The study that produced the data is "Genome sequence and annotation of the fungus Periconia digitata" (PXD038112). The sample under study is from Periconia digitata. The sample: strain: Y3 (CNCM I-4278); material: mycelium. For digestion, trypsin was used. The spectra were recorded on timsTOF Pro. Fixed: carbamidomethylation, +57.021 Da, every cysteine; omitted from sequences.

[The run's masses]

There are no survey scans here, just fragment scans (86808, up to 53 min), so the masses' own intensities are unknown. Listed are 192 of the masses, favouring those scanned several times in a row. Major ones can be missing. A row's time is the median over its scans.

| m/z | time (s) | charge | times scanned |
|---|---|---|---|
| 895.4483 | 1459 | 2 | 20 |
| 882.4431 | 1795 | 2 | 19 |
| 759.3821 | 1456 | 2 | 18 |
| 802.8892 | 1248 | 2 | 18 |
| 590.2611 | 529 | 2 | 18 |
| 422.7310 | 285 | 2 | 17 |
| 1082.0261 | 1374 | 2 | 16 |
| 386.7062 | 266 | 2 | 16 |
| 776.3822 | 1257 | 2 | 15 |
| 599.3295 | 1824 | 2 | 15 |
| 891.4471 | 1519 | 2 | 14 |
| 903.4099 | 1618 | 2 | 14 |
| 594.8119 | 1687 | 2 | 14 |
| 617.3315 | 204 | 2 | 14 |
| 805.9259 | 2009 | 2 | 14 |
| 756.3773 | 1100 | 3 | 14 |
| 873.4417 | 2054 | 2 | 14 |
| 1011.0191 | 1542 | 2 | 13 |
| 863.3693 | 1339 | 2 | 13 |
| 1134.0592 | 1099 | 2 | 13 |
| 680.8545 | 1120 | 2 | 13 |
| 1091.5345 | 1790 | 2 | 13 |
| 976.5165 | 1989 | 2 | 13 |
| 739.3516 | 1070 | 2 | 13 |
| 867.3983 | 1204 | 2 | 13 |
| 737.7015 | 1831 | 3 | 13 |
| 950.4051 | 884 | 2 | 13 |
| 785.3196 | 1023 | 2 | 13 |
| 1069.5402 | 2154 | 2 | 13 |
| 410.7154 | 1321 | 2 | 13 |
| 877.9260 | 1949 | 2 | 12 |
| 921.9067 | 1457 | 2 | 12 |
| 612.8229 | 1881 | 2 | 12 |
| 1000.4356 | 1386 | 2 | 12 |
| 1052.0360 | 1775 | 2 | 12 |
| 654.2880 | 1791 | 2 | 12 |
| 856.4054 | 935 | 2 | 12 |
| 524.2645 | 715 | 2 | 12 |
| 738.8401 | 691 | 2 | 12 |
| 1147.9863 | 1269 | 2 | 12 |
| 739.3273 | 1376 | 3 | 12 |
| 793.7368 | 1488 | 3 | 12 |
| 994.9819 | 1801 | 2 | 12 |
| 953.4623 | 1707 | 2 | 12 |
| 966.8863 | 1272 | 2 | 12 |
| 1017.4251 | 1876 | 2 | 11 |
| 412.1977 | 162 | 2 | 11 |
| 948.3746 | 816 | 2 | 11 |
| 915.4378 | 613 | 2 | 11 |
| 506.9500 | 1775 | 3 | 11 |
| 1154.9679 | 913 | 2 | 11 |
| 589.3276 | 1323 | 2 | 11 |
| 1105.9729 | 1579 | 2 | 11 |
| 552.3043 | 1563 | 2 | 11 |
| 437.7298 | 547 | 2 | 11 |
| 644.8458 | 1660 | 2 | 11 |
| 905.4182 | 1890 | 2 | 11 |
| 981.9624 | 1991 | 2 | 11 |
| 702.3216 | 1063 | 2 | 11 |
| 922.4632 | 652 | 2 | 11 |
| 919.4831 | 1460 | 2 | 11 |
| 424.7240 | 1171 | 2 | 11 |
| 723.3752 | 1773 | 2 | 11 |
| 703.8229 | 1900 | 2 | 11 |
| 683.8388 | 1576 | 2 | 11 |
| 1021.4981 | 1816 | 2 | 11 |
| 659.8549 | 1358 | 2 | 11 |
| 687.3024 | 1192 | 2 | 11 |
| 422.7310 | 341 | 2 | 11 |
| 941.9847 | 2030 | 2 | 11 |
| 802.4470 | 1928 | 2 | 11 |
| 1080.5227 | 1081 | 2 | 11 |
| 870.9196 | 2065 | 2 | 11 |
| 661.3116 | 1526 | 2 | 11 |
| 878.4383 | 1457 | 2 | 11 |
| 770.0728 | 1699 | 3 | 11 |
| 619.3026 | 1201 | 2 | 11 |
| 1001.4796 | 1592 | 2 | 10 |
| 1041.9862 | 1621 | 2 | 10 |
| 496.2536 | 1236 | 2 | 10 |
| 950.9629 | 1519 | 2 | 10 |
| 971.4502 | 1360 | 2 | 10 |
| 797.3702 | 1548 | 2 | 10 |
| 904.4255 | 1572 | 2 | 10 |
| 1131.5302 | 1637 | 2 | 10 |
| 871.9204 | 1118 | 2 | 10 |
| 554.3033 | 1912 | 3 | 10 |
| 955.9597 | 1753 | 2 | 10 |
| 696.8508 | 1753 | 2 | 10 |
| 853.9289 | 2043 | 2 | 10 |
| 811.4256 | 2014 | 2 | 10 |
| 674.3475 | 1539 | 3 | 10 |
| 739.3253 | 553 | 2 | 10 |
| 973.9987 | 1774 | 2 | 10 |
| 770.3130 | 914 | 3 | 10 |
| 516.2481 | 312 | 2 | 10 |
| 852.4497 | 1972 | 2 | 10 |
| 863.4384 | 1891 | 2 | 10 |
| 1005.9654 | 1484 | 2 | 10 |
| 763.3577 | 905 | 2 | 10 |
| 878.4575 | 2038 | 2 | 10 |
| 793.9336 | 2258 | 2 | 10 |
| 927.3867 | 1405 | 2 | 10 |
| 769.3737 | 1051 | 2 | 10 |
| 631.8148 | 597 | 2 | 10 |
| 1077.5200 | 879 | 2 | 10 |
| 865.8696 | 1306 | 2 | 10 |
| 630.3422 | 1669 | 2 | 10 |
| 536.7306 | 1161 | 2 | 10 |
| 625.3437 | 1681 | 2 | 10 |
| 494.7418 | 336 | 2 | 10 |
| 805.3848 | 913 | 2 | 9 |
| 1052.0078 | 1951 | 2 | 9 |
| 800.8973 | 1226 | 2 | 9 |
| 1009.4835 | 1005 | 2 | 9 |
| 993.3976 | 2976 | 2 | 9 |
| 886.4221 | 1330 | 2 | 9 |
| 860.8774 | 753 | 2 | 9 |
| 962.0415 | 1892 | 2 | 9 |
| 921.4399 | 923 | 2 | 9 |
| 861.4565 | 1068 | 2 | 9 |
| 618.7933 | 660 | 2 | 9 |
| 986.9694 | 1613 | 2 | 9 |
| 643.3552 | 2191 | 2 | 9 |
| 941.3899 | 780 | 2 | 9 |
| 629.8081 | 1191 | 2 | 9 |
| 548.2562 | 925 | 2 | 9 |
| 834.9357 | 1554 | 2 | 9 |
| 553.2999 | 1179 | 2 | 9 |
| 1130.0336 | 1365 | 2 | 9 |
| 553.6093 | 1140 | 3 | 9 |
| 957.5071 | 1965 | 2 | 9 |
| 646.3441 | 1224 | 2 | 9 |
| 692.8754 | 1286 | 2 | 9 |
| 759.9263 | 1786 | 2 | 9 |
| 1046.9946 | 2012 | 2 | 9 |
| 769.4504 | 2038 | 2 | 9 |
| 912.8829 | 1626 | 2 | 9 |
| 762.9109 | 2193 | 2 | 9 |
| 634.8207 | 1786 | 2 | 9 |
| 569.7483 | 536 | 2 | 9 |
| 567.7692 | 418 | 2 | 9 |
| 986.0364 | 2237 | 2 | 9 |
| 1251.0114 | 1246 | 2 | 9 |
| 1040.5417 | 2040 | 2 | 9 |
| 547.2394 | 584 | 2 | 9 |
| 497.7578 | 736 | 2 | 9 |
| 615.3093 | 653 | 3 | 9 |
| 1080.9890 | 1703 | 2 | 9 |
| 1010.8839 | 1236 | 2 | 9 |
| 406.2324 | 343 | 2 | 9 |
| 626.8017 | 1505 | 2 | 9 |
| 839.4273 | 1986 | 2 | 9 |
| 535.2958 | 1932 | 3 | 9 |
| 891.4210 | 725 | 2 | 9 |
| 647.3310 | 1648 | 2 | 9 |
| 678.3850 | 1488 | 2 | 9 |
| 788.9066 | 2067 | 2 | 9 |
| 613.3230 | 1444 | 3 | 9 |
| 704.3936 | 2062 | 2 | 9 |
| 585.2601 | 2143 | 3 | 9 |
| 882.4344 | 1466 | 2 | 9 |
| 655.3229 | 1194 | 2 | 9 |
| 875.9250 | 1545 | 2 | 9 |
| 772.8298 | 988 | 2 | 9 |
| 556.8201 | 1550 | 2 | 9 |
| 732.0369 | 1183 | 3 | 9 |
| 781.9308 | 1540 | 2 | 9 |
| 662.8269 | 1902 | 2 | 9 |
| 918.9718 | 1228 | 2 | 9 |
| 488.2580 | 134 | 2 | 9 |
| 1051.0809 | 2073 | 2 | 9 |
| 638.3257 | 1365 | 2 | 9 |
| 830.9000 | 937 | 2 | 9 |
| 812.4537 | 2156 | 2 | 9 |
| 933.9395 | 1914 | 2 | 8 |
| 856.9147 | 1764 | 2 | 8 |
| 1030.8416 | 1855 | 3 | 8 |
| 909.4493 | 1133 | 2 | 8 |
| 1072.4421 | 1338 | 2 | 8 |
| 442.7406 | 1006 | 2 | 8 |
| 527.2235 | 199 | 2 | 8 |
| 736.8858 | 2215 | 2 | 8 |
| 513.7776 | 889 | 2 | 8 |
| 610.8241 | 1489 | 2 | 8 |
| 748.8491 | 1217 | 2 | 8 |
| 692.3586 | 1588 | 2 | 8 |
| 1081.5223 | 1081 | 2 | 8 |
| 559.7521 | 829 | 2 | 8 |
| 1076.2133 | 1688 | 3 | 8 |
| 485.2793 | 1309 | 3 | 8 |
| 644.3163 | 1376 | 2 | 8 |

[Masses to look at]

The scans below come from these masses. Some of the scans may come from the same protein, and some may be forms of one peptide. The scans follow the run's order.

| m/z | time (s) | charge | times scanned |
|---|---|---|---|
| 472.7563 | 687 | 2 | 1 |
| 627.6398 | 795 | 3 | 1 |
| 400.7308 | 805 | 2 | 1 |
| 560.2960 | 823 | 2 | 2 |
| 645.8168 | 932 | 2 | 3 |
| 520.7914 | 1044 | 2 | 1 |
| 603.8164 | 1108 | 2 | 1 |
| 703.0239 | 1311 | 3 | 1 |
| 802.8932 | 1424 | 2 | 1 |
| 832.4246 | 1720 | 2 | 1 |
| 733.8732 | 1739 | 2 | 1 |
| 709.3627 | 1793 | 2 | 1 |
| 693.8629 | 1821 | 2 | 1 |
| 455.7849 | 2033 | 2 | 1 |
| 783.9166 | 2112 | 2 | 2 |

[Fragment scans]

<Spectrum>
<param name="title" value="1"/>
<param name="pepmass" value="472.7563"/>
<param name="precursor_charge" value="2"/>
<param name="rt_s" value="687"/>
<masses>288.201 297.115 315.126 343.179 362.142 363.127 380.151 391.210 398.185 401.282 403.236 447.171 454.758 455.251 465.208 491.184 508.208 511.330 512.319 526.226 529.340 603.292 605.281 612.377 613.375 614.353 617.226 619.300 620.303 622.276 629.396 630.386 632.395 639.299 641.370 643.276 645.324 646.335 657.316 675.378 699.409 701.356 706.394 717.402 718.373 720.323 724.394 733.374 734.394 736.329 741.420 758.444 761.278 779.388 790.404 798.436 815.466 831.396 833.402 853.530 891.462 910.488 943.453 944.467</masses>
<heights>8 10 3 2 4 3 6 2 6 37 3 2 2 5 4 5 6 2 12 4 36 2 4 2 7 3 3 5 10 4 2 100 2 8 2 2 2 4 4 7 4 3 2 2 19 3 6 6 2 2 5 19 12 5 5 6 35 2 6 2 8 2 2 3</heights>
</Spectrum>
Proposed peptides:
* EGQTQLIR: confident, 98%
Peak annotations: y2 288.20, b3-H2O 297.12, b3 315.13, y3 401.28, y4-H2O 511.33, y4-NH3 512.32, b5-H2O 526.23, y4 529.34, y5-H2O 612.38, y5 630.39, b6-H2O 639.30, b6 657.32, y6-NH3 741.42, y6 758.44, y7-NH3 798.44, y7 815.47

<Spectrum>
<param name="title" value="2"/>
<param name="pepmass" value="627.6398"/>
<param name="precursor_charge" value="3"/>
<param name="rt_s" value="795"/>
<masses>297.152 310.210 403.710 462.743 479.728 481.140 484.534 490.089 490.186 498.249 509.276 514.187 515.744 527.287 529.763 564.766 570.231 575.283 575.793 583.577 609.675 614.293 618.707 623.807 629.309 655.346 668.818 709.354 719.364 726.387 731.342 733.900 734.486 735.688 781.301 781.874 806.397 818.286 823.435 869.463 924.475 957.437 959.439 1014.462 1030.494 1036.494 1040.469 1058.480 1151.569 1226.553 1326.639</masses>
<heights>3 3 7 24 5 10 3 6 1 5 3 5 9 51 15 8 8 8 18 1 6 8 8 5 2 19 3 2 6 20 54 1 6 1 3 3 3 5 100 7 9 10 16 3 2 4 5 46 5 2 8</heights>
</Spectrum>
Proposed peptides:
* YRPGDAAPETPAQPPASR: fairly confident, 90%
Peak annotations: PAQ internal 297.15, y8-NH3 2+ 403.71, y9 2+ 462.74, y5-H2O 509.28, y5 527.29, y11 2+ 575.79, y6 655.35, b13-H2O 2+ 668.82, y7-NH3 709.35, y7 726.39, b7 731.34, y8-NH3 806.40, y8 823.44, y9 924.48, b9 957.44, y10-NH3 1036.49, b10-H2O 1040.47, b10 1058.48, b12 1226.55

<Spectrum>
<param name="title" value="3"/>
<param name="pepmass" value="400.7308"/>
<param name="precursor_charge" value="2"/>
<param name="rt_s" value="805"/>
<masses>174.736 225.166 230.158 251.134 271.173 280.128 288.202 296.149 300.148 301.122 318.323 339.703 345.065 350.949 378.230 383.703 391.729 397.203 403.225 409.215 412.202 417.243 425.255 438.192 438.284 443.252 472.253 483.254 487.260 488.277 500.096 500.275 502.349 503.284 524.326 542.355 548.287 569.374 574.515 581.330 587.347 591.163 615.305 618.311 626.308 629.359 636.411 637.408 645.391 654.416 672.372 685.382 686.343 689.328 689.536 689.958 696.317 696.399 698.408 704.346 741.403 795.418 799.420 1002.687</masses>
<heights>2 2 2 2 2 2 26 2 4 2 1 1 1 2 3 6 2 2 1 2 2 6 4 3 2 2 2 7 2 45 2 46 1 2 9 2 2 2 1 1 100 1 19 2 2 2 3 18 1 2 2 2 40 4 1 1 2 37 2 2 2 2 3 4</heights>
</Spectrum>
Proposed peptides:
* NVVAEIR: tentative, 45%
Peak annotations: y2-NH3 271.17, y2 288.20, precursor-H2O 2+ 391.73, y3 417.24, y4 488.28, y5 587.35

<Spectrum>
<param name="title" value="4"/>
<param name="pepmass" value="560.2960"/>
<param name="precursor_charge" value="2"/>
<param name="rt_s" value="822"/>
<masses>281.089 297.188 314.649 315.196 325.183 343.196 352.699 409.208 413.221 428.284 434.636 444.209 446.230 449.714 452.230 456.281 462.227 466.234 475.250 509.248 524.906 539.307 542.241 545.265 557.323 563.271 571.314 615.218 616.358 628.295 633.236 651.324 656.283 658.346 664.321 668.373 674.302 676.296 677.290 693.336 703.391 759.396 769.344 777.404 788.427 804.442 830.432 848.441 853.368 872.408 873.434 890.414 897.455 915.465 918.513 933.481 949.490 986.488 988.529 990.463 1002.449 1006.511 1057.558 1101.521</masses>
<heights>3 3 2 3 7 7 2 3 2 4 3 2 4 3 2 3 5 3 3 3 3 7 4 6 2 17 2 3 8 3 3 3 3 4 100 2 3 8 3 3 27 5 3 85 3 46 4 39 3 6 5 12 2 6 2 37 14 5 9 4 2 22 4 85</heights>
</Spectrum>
Proposed peptides:
* LGTAITTAESR: confident, 99%
Peak annotations: b4-H2O 325.18, b4 343.20, a5 428.28, b5 456.28, y4 462.23, y9 2+ 475.25, b6-H2O 539.31, y5-H2O 545.27, b6 557.32, y5 563.27, y6 664.32, y7-H2O 759.40, y7 777.40, y8-H2O 830.43, y8 848.44, y9 949.49, y10 1006.51

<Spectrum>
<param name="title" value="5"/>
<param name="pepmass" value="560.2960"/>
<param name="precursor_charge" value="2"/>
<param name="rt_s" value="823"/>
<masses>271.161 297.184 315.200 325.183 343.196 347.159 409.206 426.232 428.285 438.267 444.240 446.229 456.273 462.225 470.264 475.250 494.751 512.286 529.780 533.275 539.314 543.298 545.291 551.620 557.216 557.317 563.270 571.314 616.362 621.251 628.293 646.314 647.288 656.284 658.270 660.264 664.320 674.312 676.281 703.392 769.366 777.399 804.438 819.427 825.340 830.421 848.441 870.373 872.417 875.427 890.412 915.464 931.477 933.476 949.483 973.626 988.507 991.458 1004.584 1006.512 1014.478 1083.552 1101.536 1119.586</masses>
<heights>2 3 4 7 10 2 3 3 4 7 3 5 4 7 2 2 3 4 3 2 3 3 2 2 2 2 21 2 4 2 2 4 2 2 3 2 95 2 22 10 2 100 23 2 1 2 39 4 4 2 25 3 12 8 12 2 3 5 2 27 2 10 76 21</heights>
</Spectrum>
Same precursor as scan 4 and at about the same time. The peaks in common include that scan's y4, y5, y6, y7, y8, y9, y9 2+ and y10.
Proposed peptides:
* LGTAITTAESR: confident, 99%
Peak annotations: a4 315.20, b4-H2O 325.18, b4 343.20, a5 428.29, b5-H2O 438.27, b5 456.27, y4 462.23, y9 2+ 475.25, y10-H2O 2+ 494.75, b6-H2O 539.31, b6 557.32, y5 563.27, y6-H2O 646.31, y6-NH3 647.29, y6 664.32, y7 777.40, y8-H2O 830.42, y8 848.44, y9-H2O 931.48, y9 949.48, y10-H2O 988.51, y10 1006.51, precursor 1119.59

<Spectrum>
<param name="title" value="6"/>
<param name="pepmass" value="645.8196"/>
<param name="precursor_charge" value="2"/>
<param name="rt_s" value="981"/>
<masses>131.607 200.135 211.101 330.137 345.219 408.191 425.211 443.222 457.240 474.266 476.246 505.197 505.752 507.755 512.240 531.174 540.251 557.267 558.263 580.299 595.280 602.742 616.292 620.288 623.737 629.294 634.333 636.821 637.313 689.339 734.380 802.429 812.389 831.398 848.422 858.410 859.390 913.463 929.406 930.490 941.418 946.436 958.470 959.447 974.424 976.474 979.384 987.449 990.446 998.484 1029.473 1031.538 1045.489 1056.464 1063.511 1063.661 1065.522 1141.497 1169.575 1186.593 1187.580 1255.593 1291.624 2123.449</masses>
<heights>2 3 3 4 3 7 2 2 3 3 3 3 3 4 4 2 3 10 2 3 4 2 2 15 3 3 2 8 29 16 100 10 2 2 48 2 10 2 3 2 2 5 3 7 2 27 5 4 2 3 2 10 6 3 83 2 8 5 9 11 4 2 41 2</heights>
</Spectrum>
Proposed peptides:
* NLSQNPYEVAR: confident, 99%
Peak annotations: a2 200.14, SQN internal 330.14, y3 345.22, b4-H2O 425.21, b4 443.22, y4-NH3 457.24, y4 474.27, b5 557.27, precursor-H2O 2+ 636.82, precursor-NH3 2+ 637.31, y6 734.38, y7-NH3 831.40, y7 848.42, b8-NH3 929.41, y8-H2O 958.47, y8-NH3 959.45, y8 976.47, b9 1045.49, y9 1063.51

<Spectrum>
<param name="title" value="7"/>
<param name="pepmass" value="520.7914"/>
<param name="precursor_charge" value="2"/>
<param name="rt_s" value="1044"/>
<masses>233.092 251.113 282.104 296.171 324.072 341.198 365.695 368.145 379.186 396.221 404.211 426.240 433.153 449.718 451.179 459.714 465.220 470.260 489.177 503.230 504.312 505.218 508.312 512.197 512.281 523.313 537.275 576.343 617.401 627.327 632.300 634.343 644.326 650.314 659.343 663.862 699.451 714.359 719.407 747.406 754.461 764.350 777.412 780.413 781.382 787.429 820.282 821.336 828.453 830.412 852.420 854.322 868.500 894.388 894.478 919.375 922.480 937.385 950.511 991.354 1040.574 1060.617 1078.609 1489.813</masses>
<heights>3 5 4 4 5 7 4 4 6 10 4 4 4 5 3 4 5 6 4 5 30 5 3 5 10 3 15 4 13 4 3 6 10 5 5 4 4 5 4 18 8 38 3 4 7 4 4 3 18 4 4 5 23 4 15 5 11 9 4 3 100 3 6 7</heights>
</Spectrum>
Proposed peptides:
* TANHLPIFK: confident, 99%
Peak annotations: b7-NH3 2+ 365.70, y7-NH3 2+ 426.24, y4 504.31, precursor-NH3 2+ 512.28, b5 537.28, y5 617.40, b6 634.34, b7 747.41, y6 754.46, y7 868.50, b8 894.48

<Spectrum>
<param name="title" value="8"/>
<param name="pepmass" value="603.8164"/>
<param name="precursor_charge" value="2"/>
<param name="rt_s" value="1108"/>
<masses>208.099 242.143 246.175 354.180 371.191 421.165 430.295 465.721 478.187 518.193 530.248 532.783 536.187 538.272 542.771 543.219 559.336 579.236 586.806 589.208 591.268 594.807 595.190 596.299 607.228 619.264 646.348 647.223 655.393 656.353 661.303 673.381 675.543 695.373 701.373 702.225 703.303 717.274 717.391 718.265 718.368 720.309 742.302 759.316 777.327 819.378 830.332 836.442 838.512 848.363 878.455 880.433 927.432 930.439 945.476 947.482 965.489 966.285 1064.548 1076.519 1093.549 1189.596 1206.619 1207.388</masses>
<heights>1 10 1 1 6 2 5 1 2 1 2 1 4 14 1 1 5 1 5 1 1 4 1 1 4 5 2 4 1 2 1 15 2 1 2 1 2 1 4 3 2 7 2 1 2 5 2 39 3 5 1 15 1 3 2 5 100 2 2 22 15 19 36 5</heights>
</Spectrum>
Proposed peptides:
* LQEYNEALVK: confident, 99%
Peak annotations: b2 242.14, y2 246.18, b3 371.19, QEY internal 421.17, y4 430.30, YNEA internal 478.19, y9-H2O 2+ 538.27, y5 559.34, precursor-H2O 2+ 594.81, y6-NH3 656.35, y6 673.38, b6-H2O 759.32, b6 777.33, y7 836.44, b7 848.36, y8-H2O 947.48, y8 965.49, y9-NH3 1076.52, y9 1093.55, precursor 1206.62

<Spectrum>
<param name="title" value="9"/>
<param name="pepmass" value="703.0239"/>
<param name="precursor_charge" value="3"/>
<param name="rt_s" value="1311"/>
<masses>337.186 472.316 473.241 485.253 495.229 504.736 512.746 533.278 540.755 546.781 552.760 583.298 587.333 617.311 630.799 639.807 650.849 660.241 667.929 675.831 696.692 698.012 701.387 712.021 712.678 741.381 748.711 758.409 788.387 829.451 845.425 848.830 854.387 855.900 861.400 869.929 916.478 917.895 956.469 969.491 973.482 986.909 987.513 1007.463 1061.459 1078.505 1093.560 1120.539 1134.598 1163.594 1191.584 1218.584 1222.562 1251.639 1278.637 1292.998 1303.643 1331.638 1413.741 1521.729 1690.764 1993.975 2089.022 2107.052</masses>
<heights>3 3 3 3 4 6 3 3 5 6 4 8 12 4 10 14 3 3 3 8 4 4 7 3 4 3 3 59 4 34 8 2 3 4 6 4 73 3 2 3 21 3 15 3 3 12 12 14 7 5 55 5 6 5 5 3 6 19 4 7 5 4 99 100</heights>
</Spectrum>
Proposed peptides:
* LPANHPSGAQFASAGNDAIIR: confident, 99%
Peak annotations: y4 472.32, y10-H2O 2+ 485.25, b5 533.28, b13-H2O 2+ 630.80, b13 2+ 639.81, y6 701.39, y7-NH3 741.38, y7 758.41, y8 829.45, b9 845.43, y9 916.48, b10-NH3 956.47, y10-H2O 969.49, b10 973.48, y10 987.51, b11 1120.54, y11 1134.60, a12 1163.59, b12 1191.58, b13 1278.64, b14-H2O 1331.64, y20 1993.98, precursor 2107.05

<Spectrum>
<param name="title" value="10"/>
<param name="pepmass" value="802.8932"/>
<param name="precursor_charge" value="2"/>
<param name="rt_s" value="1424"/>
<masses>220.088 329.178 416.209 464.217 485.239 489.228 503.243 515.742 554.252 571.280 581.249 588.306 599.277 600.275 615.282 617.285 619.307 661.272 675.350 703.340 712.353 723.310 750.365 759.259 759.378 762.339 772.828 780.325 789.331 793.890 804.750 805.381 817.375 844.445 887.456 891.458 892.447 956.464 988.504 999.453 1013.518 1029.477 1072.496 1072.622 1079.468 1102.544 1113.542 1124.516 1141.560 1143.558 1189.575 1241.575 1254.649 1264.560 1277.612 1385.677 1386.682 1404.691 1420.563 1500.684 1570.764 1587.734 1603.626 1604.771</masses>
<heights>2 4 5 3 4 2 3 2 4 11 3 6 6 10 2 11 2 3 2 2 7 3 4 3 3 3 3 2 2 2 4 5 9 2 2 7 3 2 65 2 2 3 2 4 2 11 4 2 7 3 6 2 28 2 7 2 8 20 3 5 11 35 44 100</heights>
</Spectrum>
Proposed peptides:
* SLQSSNPPNFDSAIK: confident, 99%
Peak annotations: b3 329.18, b4 416.21, b5 503.24, b6-H2O 599.28, b6 617.29, y14 2+ 759.38, precursor-H2O 2+ 793.89, y8 891.46, y9 988.50, b10 1072.50, y10 1102.54, y11 1189.58, precursor 1604.77

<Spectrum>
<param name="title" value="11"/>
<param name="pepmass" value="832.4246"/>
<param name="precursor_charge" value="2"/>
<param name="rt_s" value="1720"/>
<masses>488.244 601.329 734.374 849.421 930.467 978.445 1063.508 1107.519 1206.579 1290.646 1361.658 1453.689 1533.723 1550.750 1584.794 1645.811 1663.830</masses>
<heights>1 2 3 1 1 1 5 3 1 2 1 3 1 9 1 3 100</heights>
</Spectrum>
Against scan 6, the neutral mass is about 373.21 Da heavier. Shared peaks include scan 6's y6 and y9. Shifted by that mass: that scan's b5 to 930.47 (b8 here).
Proposed peptides:
* LPYNLSQNPYEVAR: fairly confident, 90%
Peak annotations: b4 488.24, b5 601.33, y6 734.37, b8 930.47, y9 1063.51, y11 1290.65, y12 1453.69, y13-NH3 1533.72, y13 1550.75, precursor 1663.83

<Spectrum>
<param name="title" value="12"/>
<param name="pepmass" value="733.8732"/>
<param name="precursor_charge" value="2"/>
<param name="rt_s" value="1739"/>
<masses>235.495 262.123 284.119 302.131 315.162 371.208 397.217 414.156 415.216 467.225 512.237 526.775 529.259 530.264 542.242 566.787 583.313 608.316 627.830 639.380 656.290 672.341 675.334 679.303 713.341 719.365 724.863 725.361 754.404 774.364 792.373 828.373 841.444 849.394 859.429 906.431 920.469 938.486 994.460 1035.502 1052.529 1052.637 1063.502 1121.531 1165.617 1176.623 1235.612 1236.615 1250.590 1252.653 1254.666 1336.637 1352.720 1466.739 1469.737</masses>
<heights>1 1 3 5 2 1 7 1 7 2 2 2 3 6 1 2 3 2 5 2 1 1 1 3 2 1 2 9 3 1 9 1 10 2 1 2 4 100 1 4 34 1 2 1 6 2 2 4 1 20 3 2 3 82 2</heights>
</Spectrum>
Proposed peptides:
* DVSLNPSDIEHLK: confident, 99%
Peak annotations: b3-H2O 284.12, b3 302.13, b4 415.22, b5-NH3 512.24, y9 2+ 526.78, b5 529.26, PSDIE internal 542.24, y10 2+ 583.31, y5 639.38, PSDIEH internal 679.30, b7 713.34, precursor-H2O 2+ 724.86, precursor-NH3 2+ 725.36, y6 754.40, b8 828.37, y7 841.44, y8-H2O 920.47, y8 938.49, y9-NH3 1035.50, y9 1052.53, y10 1165.62, y11-NH3 1235.61, y11 1252.65, precursor 1466.74

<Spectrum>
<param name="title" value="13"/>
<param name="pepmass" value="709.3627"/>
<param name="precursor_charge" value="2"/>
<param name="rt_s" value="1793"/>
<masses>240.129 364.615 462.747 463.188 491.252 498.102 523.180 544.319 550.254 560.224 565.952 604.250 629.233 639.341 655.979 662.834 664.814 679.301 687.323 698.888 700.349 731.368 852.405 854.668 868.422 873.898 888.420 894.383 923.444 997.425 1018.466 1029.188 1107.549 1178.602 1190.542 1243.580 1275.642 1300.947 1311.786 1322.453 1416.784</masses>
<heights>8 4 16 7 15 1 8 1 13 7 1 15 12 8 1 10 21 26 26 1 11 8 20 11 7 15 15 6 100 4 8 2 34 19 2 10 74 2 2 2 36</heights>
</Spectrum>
Proposed peptides:
* AAPAAIAQFSDDIK: leaning, 70%
Peak annotations: b3 240.13, precursor-H2O 2+ 700.35, y7 852.41, y8 923.44, y10 1107.55, y11 1178.60, y12 1275.64

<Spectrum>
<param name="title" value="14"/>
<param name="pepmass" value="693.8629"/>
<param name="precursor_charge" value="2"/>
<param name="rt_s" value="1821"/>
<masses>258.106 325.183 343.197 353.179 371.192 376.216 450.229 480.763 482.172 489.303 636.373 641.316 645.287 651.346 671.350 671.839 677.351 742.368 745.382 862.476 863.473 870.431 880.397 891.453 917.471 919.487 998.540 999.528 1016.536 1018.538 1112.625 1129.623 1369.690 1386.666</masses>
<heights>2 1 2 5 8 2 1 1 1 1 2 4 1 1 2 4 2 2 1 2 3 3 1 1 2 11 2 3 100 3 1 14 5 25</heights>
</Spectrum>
Proposed peptides:
* EQLPGPEFLTQK: confident, 99%
Peak annotations: b2 258.11, a3 343.20, b3-H2O 353.18, b3 371.19, y3 376.22, b4-H2O 450.23, y4 489.30, y5 636.37, y7 862.48, y8 919.49, y9-H2O 998.54, y9-NH3 999.53, y9 1016.54, y10 1129.62

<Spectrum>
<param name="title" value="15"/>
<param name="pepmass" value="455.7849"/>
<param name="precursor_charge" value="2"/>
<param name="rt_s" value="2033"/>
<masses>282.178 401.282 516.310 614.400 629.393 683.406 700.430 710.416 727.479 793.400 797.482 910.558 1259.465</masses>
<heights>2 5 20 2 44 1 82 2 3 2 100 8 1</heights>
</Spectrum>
Proposed peptides:
* LPALDLLR: confident, 99%
Peak annotations: b3 282.18, y3 401.28, y4 516.31, y5 629.39, y6-NH3 683.41, y6 700.43, y7 797.48

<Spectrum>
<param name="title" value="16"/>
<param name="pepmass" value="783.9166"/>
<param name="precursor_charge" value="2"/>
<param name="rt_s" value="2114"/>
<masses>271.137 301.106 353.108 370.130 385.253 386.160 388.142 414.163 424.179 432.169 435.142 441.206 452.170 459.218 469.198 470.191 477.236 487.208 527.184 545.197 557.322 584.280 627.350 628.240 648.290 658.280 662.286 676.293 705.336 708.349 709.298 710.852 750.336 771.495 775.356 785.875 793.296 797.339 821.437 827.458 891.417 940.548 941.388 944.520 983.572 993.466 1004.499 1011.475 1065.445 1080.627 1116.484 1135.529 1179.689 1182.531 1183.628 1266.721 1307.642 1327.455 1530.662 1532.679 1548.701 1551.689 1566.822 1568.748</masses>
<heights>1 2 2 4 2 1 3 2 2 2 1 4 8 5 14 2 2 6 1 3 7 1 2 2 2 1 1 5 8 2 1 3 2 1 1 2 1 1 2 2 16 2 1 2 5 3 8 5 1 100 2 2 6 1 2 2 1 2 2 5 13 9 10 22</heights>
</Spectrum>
Proposed peptides:
* GNESVPPDAVDLILK: fairly confident, 90%
Peak annotations: b4-H2O 370.13, b4 388.14, a5 459.22, b5-H2O 469.20, b5-NH3 470.19, b5 487.21, y7 771.50, y9 983.57, y10 1080.63, y11 1179.69, y12 1266.72, b13 1307.64, precursor 1566.82

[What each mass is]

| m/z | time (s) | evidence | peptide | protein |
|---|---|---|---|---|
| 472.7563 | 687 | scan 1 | EGQTQLIR | Phospholipase A-2-activating protein (A0A9W4XFV3) |
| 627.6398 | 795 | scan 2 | YRPGDAAPETPAQPPASR | Phospholipase A-2-activating protein (A0A9W4XFV3) |
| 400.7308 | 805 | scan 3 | NVVAEIR (only a guess) | Phospholipase A-2-activating protein (A0A9W4XFV3), if the peptide is right |
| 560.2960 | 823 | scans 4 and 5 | LGTAITTAESR | Phospholipase A-2-activating protein (A0A9W4XFV3) |
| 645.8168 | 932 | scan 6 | NLSQNPYEVAR | Phospholipase A-2-activating protein (A0A9W4XFV3) |
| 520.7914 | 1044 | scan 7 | TANHLPIFK | Phospholipase A-2-activating protein (A0A9W4XFV3) |
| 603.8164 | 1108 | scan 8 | LQEYNEALVK | Phospholipase A-2-activating protein (A0A9W4XFV3) |
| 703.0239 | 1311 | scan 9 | LPANHPSGAQFASAGNDAIIR | Phospholipase A-2-activating protein (A0A9W4XFV3) |
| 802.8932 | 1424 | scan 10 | SLQSSNPPNFDSAIK | Phospholipase A-2-activating protein (A0A9W4XFV3) |
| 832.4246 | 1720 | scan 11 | LPYNLSQNPYEVAR | Phospholipase A-2-activating protein (A0A9W4XFV3) |
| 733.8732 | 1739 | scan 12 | DVSLNPSDIEHLK | Phospholipase A-2-activating protein (A0A9W4XFV3) |
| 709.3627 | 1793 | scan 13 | AAPAAIAQFSDDIK (uncertain) | Phospholipase A-2-activating protein (A0A9W4XFV3), if the peptide is right |
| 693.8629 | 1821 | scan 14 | EQLPGPEFLTQK | Phospholipase A-2-activating protein (A0A9W4XFV3) |
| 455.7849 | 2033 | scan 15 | LPALDLLR | Phospholipase A-2-activating protein (A0A9W4XFV3) |
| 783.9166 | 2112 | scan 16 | GNESVPPDAVDLILK | Phospholipase A-2-activating protein (A0A9W4XFV3) |

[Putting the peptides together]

- Scans 1, 2, 4, 5, 6, 7, 8, 9, 10, 11, 12, 14, 15 and 16: 13 peptides of Phospholipase A-2-activating protein (PDIGIT_LOCUS3221, A0A9W4XFV3). These scans cover residues 41-55, 199-219, 337-348, 353-360, 419-432, 479-496, 510-518, 520-529, 534-546, 555-569, 580-587 and 737-747 of its 766 residues. Scans 3 and 13 may belong here too.